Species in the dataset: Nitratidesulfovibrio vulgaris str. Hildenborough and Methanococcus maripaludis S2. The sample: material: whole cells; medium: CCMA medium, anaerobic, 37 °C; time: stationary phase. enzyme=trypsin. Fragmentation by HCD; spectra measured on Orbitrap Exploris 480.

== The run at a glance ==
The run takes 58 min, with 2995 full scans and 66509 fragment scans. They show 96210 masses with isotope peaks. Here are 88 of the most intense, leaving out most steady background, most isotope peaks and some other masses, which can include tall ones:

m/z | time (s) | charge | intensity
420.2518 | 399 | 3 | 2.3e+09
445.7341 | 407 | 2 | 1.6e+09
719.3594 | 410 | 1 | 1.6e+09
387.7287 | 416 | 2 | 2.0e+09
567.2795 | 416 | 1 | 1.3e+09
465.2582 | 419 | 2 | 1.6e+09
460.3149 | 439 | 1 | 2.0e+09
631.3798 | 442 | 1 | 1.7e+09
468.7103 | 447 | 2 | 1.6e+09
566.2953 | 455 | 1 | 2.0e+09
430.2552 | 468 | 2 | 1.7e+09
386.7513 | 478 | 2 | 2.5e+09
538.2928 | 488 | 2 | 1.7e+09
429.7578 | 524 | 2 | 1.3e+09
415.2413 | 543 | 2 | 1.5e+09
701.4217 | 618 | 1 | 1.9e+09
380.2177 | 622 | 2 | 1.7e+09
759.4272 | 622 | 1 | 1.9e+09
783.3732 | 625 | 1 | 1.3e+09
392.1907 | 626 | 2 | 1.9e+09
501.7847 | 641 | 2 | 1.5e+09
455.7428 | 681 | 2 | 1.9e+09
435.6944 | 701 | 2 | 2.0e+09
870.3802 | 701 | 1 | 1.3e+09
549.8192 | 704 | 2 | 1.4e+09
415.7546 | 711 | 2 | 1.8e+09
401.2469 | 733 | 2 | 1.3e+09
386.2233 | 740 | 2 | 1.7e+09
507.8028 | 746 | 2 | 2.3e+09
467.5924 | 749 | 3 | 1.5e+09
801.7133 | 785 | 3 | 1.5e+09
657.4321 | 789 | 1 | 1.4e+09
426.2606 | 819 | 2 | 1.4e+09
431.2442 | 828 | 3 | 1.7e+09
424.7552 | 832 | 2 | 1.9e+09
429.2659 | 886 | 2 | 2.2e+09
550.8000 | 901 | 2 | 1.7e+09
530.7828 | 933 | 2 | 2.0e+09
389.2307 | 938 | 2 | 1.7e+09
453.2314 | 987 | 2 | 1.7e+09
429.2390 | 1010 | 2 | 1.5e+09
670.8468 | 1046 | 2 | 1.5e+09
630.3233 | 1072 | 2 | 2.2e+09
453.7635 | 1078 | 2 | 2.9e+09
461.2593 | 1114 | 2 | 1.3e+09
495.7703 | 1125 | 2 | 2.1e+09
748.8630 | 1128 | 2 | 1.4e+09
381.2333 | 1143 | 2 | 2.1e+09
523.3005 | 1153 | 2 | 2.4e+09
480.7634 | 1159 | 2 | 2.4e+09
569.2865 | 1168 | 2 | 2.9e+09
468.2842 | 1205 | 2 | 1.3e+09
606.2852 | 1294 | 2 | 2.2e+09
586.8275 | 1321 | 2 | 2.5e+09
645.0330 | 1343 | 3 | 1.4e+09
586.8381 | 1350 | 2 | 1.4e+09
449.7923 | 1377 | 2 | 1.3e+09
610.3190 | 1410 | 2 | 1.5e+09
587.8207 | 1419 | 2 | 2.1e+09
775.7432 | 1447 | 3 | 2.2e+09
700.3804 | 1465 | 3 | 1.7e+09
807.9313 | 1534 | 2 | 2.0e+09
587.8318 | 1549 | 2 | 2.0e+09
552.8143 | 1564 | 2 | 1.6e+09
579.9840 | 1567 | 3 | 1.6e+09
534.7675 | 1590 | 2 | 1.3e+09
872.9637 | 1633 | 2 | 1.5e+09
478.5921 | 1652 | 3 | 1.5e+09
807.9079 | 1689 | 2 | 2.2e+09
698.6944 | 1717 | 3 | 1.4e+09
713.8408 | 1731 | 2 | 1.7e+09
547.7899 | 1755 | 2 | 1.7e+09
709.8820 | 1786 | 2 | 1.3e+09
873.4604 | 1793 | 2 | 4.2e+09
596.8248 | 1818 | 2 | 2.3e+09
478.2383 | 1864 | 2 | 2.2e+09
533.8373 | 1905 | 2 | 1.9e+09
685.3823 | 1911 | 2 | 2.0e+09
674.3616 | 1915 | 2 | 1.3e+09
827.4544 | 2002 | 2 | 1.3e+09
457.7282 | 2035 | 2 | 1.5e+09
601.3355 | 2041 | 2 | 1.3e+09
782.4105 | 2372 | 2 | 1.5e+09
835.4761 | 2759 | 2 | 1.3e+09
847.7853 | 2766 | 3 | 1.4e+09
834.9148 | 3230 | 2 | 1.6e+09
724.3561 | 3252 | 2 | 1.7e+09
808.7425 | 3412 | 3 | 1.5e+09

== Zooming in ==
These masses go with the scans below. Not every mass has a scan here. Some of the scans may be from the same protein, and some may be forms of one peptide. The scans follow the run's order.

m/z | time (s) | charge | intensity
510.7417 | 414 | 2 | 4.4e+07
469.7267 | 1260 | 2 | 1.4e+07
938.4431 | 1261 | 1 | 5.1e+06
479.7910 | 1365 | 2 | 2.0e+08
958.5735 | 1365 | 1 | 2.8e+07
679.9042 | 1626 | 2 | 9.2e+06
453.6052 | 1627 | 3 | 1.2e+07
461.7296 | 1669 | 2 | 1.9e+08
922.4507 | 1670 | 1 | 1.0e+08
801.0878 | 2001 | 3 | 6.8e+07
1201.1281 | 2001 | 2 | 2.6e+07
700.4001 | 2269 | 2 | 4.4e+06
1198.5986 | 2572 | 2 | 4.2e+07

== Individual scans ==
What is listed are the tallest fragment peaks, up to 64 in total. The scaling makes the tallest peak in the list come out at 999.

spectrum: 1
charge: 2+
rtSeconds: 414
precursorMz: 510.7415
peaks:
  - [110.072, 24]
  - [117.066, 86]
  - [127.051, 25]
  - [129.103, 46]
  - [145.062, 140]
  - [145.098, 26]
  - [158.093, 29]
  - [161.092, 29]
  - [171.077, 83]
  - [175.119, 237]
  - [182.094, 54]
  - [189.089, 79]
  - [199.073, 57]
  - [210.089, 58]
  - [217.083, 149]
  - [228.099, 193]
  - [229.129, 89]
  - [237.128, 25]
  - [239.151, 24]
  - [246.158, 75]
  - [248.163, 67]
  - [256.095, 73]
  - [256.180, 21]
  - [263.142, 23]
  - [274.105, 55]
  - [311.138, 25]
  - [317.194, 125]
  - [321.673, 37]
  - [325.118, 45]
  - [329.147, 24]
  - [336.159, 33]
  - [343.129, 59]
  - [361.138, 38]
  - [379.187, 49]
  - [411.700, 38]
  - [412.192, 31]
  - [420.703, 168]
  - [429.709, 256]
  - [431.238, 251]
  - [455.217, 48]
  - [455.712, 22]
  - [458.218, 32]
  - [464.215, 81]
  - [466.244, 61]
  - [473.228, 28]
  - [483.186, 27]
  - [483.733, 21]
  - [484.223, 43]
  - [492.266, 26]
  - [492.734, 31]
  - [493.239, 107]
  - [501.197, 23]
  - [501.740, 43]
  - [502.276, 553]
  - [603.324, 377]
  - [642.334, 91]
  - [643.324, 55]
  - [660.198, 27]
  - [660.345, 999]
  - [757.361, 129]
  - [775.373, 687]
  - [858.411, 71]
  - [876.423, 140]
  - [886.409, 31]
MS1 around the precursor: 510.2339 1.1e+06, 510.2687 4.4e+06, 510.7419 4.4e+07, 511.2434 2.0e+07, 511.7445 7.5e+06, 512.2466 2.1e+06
Assignment: GSTDGTANAAR
Assignment confidence: very high, 99%
Competing matches: n/a
Annotation: 117.066 a(2); 127.051 b(2)-H2O; 145.062 b(2); 158.093 y(1)-NH3; 161.092 ST-CO internal; 171.077 ST-H2O internal; 175.119 y(1); 189.089 ST internal; 199.073 TD-H2O internal; 217.083 TD internal; 228.099 b(3)-H2O; 229.129 y(2)-NH3; 246.158 y(2); 256.095 TDG-H2O internal; 274.105 TDG internal; 317.194 y(3); 321.673 y(7)-H2O 2+; 343.129 b(4)-H2O; 361.138 b(4); 379.187 y(8)-H2O 2+; 429.709 y(9)-H2O 2+; 431.238 y(4); 473.228 y(10)-H2O 2+; 501.197 b(6)-H2O; 501.740 p-H2O 2+; 502.276 y(5); 603.324 y(6); 642.334 y(7)-H2O; 643.324 y(7)-NH3; 660.345 y(7); 757.361 y(8)-H2O; 775.373 y(8); 858.411 y(9)-H2O; 876.423 y(9)

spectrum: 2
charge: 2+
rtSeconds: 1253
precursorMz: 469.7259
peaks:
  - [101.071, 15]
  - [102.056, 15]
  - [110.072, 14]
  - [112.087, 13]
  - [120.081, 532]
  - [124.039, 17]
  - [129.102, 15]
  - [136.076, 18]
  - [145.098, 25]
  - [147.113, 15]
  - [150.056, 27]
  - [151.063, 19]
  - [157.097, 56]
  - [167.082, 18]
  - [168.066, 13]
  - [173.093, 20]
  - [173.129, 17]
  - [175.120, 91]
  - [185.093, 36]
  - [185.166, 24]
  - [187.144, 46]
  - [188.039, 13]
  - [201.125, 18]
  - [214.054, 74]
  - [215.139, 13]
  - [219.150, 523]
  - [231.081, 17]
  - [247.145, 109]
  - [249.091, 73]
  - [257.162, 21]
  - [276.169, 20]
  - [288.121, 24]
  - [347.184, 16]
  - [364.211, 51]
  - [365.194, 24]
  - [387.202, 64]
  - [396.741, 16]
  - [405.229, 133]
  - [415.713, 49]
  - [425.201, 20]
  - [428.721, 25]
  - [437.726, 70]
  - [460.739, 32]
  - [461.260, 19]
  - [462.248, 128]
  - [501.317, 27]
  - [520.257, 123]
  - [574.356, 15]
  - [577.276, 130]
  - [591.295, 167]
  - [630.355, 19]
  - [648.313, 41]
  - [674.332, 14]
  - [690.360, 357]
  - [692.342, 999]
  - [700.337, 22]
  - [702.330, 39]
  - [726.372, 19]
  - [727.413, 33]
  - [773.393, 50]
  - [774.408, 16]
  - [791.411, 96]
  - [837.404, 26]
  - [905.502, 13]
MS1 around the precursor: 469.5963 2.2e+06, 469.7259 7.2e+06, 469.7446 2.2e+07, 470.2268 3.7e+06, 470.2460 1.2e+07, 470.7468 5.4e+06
Assignment: TM[Oxidation]LDWTR
Assignment confidence: very high, 99%
Competing matches: n/a
Annotation: 112.087 imm(R-NH3); 175.120 y(1); 185.093 b(2)-CH4SO; 231.081 b(2)-H2O; 249.091 b(2); 276.169 y(2); 437.726 p-CH4SO 2+; 462.248 y(3); 577.276 y(4); 690.360 y(5); 700.337 b(6)-CH4SO; 773.393 y(6)-CH4SO; 837.404 y(6)
Probably co-isolated: FVTADMVR/2 at m/z 469.74, with 247.145 b(2); 405.229 y(3); 520.257 y(4); 591.295 y(5); 692.342 y(6); 791.411 y(7)

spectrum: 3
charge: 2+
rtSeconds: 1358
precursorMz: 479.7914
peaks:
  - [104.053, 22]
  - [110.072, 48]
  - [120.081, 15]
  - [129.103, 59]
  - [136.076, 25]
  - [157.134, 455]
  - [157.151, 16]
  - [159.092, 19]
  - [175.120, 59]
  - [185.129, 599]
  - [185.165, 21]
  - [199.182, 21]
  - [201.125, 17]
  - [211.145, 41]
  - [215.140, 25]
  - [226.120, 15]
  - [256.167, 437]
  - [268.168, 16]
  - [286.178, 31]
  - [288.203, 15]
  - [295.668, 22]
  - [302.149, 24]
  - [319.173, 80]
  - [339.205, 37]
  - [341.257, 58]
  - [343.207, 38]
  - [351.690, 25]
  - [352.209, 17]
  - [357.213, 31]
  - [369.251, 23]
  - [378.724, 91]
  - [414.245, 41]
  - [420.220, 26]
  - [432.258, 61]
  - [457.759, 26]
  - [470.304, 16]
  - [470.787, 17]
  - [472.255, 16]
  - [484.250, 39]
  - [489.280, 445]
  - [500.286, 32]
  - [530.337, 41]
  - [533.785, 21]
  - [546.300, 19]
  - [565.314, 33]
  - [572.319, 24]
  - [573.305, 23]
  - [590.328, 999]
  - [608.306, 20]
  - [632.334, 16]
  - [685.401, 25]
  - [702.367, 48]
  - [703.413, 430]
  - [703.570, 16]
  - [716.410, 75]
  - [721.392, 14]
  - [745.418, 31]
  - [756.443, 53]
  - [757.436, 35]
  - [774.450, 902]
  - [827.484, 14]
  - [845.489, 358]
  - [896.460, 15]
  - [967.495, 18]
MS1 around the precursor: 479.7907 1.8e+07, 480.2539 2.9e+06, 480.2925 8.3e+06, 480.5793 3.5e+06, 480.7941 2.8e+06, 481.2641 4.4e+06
Assignment: LAALTGLGSR
Assignment confidence: very high, 99%
Competing matches: n/a
Annotation: 157.134 a(2); 175.120 y(1); 185.129 b(2); 215.140 LT internal; 256.167 b(3); 268.168 ALT-H2O internal; 286.178 ALT internal; 295.668 y(6) 2+; 302.149 y(3)-NH3; 319.173 y(3); 341.257 a(4); 343.207 y(7)-H2O 2+; 352.209 y(7) 2+; 357.213 AALT internal; 369.251 b(4); 378.724 y(8)-H2O 2+; 414.245 y(4)-H2O; 432.258 y(4); 470.304 b(5); 470.787 p-H2O 2+; 472.255 y(5)-NH3; 489.280 y(5); 572.319 y(6)-H2O; 573.305 y(6)-NH3; 590.328 y(6); 685.401 y(7)-H2O; 703.413 y(7); 756.443 y(8)-H2O; 774.450 y(8); 827.484 y(9)-H2O; 845.489 y(9)
Probably co-isolated: LLEHDIMVAGHHINYR/4 at m/z 480.25, with 565.314 y(4); 608.306 b(5); 702.367 y(5); 721.392 b(6); 967.495 y(8)

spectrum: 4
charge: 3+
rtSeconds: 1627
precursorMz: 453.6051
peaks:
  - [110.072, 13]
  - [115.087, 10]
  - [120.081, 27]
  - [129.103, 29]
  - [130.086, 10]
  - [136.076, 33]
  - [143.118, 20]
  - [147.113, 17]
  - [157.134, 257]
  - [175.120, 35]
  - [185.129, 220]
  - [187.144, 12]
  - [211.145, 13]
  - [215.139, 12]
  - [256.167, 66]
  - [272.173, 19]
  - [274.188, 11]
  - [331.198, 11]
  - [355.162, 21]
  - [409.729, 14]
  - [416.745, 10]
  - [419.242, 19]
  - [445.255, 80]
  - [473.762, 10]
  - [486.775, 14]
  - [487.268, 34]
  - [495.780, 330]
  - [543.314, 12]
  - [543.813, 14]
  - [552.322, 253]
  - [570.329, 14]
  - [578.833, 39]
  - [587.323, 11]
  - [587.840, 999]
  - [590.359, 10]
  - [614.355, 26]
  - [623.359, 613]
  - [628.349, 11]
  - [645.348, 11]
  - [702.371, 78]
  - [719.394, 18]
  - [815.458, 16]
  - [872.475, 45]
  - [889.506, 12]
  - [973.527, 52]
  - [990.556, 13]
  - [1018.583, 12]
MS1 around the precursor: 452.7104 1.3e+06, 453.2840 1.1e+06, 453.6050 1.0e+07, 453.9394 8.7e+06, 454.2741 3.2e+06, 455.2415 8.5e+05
Against scan 3, this peptide measures about 400.23 Da heavier. Recurring here: scan 3's b(2), b(3) and y(1). Shifted by that mass, divided by the ion's charge: that scan's y(3) to 719.394 (y(6) here), y(5) to 889.506 (y(8) here), y(6) to 990.556 (y(9) here), y(6) 2+ to 495.780 (y(9) 2+ here), y(7) 2+ to 552.322 (y(10) 2+ here).
Assignment: LAALTGLGSRFPR
Assignment confidence: very high, 99%
Competing matches: n/a
Annotation: 120.081 imm(F); 157.134 a(2); 175.120 y(1); 185.129 b(2); 187.144 LT-CO internal; 215.139 LT internal; 256.167 b(3); 272.173 y(2); 416.745 y(7) 2+; 419.242 y(3); 445.255 y(8) 2+; 486.775 y(9)-H2O 2+; 487.268 y(9)-NH3 2+; 495.780 y(9) 2+; 543.314 y(10)-H2O 2+; 543.813 y(10)-NH3 2+; 552.322 y(10) 2+; 578.833 y(11)-H2O 2+; 587.840 y(11) 2+; 614.355 y(12)-H2O 2+; 623.359 y(12) 2+; 645.348 y(5)-NH3; 702.371 y(6)-NH3; 719.394 y(6); 815.458 y(7)-NH3; 872.475 y(8)-NH3; 889.506 y(8); 973.527 y(9)-NH3; 990.556 y(9)

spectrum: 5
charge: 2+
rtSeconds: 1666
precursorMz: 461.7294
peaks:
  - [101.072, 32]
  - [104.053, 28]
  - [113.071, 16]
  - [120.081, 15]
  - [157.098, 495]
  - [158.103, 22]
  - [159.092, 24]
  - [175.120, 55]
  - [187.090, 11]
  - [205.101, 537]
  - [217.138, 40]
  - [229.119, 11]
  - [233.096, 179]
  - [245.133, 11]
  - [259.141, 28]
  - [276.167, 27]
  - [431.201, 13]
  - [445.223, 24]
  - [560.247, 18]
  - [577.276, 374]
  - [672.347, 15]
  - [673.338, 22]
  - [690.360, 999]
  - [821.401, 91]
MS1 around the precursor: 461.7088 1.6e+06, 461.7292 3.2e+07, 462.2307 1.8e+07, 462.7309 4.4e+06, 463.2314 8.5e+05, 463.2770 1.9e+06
Relative to scan 2, this peptide measures about 15.99 Da lighter. Recurring here: that scan's y(1), y(2), y(4) and y(5). Moved by the same mass: scan 2's b(2) to 233.096, y(6) to 821.401.
Assignment: TMLDWTR
Assignment confidence: very high, 99%
Competing matches: n/a
Annotation: 104.053 imm(M); 159.092 imm(W); 175.120 y(1); 205.101 a(2); 217.138 ML-CO internal; 229.119 LD internal; 233.096 b(2); 245.133 ML internal; 259.141 y(2)-NH3; 276.167 y(2); 445.223 y(3)-NH3; 560.247 y(4)-NH3; 577.276 y(4); 672.347 y(5)-H2O; 673.338 y(5)-NH3; 690.360 y(5); 821.401 y(6)

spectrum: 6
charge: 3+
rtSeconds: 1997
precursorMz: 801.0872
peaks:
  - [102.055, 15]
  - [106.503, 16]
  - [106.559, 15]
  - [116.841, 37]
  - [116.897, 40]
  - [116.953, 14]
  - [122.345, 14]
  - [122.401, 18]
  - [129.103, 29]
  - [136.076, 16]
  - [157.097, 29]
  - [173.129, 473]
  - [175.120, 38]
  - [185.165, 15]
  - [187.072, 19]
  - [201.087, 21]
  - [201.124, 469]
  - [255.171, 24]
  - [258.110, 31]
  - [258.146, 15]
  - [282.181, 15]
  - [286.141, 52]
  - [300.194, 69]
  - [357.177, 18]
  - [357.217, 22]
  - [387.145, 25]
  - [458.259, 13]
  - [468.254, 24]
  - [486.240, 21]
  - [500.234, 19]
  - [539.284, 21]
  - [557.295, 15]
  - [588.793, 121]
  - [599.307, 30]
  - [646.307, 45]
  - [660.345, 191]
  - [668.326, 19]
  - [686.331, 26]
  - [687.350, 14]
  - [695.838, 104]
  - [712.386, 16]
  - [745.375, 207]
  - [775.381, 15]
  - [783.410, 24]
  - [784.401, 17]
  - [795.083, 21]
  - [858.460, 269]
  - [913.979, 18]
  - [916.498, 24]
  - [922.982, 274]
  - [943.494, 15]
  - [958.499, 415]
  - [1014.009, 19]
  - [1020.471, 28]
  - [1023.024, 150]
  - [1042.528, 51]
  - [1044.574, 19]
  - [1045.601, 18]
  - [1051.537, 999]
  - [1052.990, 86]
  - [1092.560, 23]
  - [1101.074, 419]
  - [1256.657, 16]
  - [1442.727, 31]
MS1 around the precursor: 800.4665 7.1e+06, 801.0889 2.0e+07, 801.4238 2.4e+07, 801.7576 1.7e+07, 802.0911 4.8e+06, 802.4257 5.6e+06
Compared with scan 1, the neutral mass is about 1380.77 Da heavier. Shared peaks include scan 1's y(1), y(7) and y(8).
Assignment: SLVGEAEIIVVDRGSTDGTANAAR
Assignment confidence: very high, 99%
Competing matches: n/a
Annotation: 102.055 imm(E); 129.103 VG-CO internal; 157.097 VG internal; 173.129 a(2); 175.120 y(1); 187.072 GE internal; 201.087 EA internal; 201.124 b(2); 258.110 GEA internal; 282.181 b(3)-H2O; 286.141 VGE internal; 300.194 b(3); 357.177 VGEA internal; 357.217 b(4); 468.254 b(5)-H2O; 539.284 b(6)-H2O; 557.295 b(6); 588.793 y(12) 2+; 646.307 y(13) 2+; 660.345 y(7); 668.326 b(7)-H2O; 686.331 b(7); 695.838 y(14) 2+; 745.375 y(15) 2+; 775.381 y(8); 795.083 p-H2O 3+; 858.460 y(17) 2+; 913.979 y(18)-H2O 2+; 922.982 y(18) 2+; 958.499 y(19) 2+; 1014.009 y(20)-H2O 2+; 1020.471 y(11); 1023.024 y(20) 2+; 1042.528 y(21)-H2O 2+; 1051.537 y(21) 2+; 1092.560 y(22)-NH3 2+; 1101.074 y(22) 2+

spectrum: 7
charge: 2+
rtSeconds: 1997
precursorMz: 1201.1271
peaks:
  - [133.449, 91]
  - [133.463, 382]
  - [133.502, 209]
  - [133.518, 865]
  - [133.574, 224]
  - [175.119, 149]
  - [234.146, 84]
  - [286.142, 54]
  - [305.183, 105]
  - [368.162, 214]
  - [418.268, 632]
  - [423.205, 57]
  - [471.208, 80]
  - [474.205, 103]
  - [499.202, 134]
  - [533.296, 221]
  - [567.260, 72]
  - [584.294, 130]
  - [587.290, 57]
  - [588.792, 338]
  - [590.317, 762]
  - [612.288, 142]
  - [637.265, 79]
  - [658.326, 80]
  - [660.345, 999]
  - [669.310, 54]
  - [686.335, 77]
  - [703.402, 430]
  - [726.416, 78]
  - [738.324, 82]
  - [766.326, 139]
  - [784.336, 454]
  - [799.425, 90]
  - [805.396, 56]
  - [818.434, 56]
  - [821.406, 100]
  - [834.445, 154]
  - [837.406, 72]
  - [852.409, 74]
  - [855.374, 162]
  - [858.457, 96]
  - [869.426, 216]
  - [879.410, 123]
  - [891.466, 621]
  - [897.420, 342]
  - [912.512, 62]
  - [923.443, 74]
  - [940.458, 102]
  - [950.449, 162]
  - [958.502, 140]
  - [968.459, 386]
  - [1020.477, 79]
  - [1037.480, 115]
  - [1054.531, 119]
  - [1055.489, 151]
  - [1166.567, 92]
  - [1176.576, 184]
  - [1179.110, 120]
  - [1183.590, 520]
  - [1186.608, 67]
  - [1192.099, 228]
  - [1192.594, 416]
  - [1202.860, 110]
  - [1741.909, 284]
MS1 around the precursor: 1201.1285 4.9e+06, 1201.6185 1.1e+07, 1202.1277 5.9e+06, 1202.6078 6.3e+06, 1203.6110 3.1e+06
Same neutral mass as scan 6, in a different charge state and at about the same time. Shared peaks include scan 6's b(7), y(1), y(7), y(11), y(12) 2+, y(17) 2+ and y(19) 2+.
Assignment: SLVGEAEIIVVDRGSTDGTANAAR
Assignment confidence: high, 90%
Competing matches: n/a
Annotation: 175.119 y(1); 286.142 VGE internal; 588.792 y(12) 2+; 660.345 y(7); 686.335 b(7); 799.425 b(8); 858.457 y(17) 2+; 891.466 b(18)-NH3 2+; 912.512 b(9); 958.502 y(19) 2+; 1020.477 y(11); 1176.576 y(12); 1741.909 b(17)

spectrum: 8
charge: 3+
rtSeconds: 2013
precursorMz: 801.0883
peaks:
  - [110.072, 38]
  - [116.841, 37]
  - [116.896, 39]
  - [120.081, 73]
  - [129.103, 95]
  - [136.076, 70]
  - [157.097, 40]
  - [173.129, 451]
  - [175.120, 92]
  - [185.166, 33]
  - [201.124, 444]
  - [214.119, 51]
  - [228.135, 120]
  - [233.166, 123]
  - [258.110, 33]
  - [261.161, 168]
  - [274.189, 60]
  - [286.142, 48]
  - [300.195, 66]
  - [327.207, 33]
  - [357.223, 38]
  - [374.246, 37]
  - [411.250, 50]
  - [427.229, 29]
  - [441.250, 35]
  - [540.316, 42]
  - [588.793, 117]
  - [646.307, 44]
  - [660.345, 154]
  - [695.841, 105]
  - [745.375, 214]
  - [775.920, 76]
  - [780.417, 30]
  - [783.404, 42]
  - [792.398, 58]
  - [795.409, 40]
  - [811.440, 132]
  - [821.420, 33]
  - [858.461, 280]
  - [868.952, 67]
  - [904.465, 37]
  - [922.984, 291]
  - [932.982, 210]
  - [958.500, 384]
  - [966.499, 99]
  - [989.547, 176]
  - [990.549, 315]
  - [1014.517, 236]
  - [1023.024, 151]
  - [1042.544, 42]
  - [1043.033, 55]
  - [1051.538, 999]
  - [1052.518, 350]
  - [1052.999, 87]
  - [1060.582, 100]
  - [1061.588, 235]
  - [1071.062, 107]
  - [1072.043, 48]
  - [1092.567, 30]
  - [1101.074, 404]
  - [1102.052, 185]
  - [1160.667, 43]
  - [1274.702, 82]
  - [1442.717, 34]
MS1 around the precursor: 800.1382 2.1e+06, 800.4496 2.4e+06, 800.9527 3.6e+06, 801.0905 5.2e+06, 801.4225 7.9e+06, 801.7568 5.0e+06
Same precursor as scan 6 and at about the same time. Shared peaks include that scan's y(14) 2+, y(15) 2+, y(17) 2+, y(18) 2+, y(19) 2+, y(20) 2+, y(21) 2+ and y(22) 2+.
Assignment: SLVGEAEIIVVDRGSTDGTANAAR
Assignment confidence: very high, 99%
Competing matches: n/a
Annotation: 129.103 VG-CO internal; 157.097 VG internal; 173.129 a(2); 175.120 y(1); 201.124 b(2); 258.110 GEA internal; 286.142 VGE internal; 300.195 b(3); 588.793 y(12) 2+; 646.307 y(13) 2+; 660.345 y(7); 695.841 y(14) 2+; 745.375 y(15) 2+; 795.409 p-NH3 3+; 858.461 y(17) 2+; 922.984 y(18) 2+; 958.500 y(19) 2+; 1014.517 y(20)-NH3 2+; 1023.024 y(20) 2+; 1043.033 b(21) 2+; 1051.538 y(21) 2+; 1101.074 y(22) 2+

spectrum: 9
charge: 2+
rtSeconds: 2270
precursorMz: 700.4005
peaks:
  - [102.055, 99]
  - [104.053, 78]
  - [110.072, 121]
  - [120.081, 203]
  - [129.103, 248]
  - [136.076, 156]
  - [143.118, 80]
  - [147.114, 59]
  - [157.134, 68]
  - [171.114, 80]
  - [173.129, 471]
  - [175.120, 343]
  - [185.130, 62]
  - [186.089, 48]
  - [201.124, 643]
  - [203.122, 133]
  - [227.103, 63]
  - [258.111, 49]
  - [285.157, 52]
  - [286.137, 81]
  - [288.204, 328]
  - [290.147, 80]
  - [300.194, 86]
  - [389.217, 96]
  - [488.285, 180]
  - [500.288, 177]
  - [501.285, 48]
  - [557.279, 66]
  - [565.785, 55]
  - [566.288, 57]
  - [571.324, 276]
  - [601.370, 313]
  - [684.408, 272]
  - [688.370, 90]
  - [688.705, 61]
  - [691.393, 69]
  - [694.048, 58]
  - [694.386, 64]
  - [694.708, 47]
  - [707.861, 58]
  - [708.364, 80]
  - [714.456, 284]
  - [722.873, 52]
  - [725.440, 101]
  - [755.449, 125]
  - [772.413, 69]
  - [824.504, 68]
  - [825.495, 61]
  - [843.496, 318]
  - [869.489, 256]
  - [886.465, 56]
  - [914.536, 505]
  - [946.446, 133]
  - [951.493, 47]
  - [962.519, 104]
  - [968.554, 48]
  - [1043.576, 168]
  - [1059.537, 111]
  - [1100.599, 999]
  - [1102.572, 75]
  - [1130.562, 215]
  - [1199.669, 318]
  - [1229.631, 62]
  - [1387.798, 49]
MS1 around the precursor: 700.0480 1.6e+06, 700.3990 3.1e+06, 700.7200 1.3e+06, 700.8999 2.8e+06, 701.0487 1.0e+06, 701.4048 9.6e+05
Against scan 6, this peptide measures about 1001.45 Da lighter. The peaks in common include scan 6's b(2), b(3) and y(1).
Assignment: SLVGEAEIIVVDR
Assignment confidence: very high, 99%
Competing matches: n/a
Annotation: 102.055 imm(E); 173.129 a(2); 175.120 y(1); 201.124 b(2); 258.111 GEA internal; 290.147 y(2); 300.194 b(3); 389.217 y(3); 488.285 y(4); 601.370 y(5); 691.393 p-H2O 2+; 714.456 y(6); 825.495 y(7)-H2O; 843.496 y(7); 914.536 y(8); 1043.576 y(9); 1100.599 y(10); 1199.669 y(11)
Probably co-isolated: GNDQVRFELAVNALAPDLR/3 at m/z 700.05, with 288.204 y(2); 500.288 y(4); 571.324 y(5); 684.408 y(6); 755.449 y(7); 869.489 y(8); 946.446 b(8); 968.554 y(9); 1130.562 b(10); 1229.631 b(11)

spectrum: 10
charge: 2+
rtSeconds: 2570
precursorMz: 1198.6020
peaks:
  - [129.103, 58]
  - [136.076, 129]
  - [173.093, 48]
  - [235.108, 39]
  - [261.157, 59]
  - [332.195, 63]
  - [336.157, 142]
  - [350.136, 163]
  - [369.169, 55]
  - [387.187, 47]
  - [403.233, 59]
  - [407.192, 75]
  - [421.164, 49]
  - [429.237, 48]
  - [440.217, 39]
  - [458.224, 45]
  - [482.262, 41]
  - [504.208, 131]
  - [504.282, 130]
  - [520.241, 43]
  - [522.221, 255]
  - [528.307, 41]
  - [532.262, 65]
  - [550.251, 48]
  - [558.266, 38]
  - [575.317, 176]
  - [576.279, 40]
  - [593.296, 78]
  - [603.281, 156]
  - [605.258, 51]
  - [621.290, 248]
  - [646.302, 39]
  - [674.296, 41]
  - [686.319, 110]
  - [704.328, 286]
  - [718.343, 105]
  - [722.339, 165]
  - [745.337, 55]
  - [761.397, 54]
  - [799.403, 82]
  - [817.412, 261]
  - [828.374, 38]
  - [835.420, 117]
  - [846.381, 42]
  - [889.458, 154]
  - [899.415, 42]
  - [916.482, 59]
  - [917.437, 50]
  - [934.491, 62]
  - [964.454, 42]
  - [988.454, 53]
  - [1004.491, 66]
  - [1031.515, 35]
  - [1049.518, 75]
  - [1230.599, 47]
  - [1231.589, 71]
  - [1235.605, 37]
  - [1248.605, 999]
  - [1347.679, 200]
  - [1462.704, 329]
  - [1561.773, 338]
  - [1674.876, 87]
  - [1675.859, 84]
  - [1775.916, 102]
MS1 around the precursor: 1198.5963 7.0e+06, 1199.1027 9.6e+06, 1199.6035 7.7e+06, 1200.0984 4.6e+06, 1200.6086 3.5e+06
Assignment: TAYADVTIVDVPFDAGWATAANK
Assignment confidence: very high, 99%
Competing matches: n/a
Annotation: 129.103 y(1)-H2O; 136.076 imm(Y); 173.093 b(2); 235.108 AY internal; 261.157 y(2); 332.195 y(3); 336.157 b(3); 350.136 YAD internal; 387.187 ADVT internal; 403.233 y(4); 407.192 b(4); 429.237 DVTI internal; 504.208 b(5)-H2O; 504.282 y(5); 522.221 b(5); 575.317 y(6); 576.279 y(11) 2+; 593.296 a(6); 603.281 b(6)-H2O; 621.290 b(6); 674.296 PFDAGW internal; 704.328 b(7)-H2O; 722.339 b(7); 761.397 y(7); 817.412 b(8)-H2O; 835.420 b(8); 889.458 y(9); 916.482 b(9)-H2O; 934.491 b(9); 1004.491 y(10); 1031.515 b(10)-H2O; 1049.518 b(10); 1230.599 y(12)-H2O; 1231.589 y(12)-NH3; 1248.605 y(12); 1347.679 y(13); 1462.704 y(14); 1561.773 y(15); 1775.916 y(17)

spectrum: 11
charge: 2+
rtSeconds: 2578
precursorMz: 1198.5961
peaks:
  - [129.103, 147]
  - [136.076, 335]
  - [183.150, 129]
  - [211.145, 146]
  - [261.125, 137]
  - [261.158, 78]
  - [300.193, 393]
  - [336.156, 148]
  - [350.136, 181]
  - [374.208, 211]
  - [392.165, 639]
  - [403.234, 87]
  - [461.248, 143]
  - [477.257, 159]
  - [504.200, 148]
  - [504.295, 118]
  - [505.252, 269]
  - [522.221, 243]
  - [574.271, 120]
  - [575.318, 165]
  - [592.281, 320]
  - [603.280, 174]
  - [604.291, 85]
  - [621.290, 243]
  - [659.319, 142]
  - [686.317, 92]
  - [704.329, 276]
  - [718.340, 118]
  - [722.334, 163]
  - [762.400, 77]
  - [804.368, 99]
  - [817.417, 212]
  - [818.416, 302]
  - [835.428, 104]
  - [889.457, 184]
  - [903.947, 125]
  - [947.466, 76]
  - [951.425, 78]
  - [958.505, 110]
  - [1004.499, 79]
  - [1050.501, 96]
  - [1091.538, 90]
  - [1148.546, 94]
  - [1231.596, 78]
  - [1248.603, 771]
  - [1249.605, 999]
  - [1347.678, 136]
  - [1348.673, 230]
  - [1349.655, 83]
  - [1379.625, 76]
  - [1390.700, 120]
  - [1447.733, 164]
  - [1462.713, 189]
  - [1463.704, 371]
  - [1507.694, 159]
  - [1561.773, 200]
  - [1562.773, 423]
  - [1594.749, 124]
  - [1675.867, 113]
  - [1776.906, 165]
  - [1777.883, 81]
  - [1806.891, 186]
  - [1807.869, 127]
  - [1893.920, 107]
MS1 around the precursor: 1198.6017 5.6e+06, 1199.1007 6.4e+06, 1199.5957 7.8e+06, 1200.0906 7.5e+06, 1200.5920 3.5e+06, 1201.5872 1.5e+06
Same precursor as scan 10 and at about the same time. Recurring here: scan 10's y(4), y(6), y(9), y(10), y(12), y(13), y(14) and y(15).
Assignment: TAYADVTIVDVPFDAGWATAANK
Assignment confidence: very high, 99%
Competing matches: n/a
Annotation: 129.103 y(1)-H2O; 136.076 imm(Y); 261.158 y(2); 336.156 b(3); 350.136 YAD internal; 403.234 y(4); 504.200 b(5)-H2O; 522.221 b(5); 575.318 y(6); 603.280 b(6)-H2O; 621.290 b(6); 704.329 b(7)-H2O; 722.334 b(7); 817.417 b(8)-H2O; 818.416 y(8); 835.428 b(8); 889.457 y(9); 1004.499 y(10); 1231.596 y(12)-NH3; 1248.603 y(12); 1249.605 y(12) isotope; 1347.678 y(13); 1462.713 y(14); 1561.773 y(15)

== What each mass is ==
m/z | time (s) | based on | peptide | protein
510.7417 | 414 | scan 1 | GSTDGTANAAR | Glycosyl transferase, group 2 family protein (Q72AD8)
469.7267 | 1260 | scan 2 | TM[Oxidation]LDWTR | Glycosyl transferase, group 2 family protein (Q72AD8)
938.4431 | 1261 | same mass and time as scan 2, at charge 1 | TM[Oxidation]LDWTR | Glycosyl transferase, group 2 family protein (Q72AD8)
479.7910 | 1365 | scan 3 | LAALTGLGSR | Glycosyl transferase, group 2 family protein (Q72AD8)
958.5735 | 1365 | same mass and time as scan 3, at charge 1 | LAALTGLGSR | Glycosyl transferase, group 2 family protein (Q72AD8)
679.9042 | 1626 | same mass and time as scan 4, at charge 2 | LAALTGLGSRFPR | Glycosyl transferase, group 2 family protein (Q72AD8)
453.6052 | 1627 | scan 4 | LAALTGLGSRFPR | Glycosyl transferase, group 2 family protein (Q72AD8)
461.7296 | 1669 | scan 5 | TMLDWTR | Glycosyl transferase, group 2 family protein (Q72AD8)
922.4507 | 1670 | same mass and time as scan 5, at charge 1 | TMLDWTR | Glycosyl transferase, group 2 family protein (Q72AD8)
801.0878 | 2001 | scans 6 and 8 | SLVGEAEIIVVDRGSTDGTANAAR | Glycosyl transferase, group 2 family protein (Q72AD8)
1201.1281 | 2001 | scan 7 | SLVGEAEIIVVDRGSTDGTANAAR | Glycosyl transferase, group 2 family protein (Q72AD8)
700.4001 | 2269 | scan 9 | SLVGEAEIIVVDR | Glycosyl transferase, group 2 family protein (Q72AD8)
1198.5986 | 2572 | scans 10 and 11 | TAYADVTIVDVPFDAGWATAANK | Glycosyl transferase, group 2 family protein (Q72AD8)

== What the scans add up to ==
- Scans 1, 2, 3, 4, 5, 6, 7, 8, 9, 10 and 11: 7 peptides of Glycosyl transferase, group 2 family protein (DVU_2059, Q72AD8, Nitratidesulfovibrio vulgaris). These scans cover residues 32-78 and 143-162 of its 330 residues.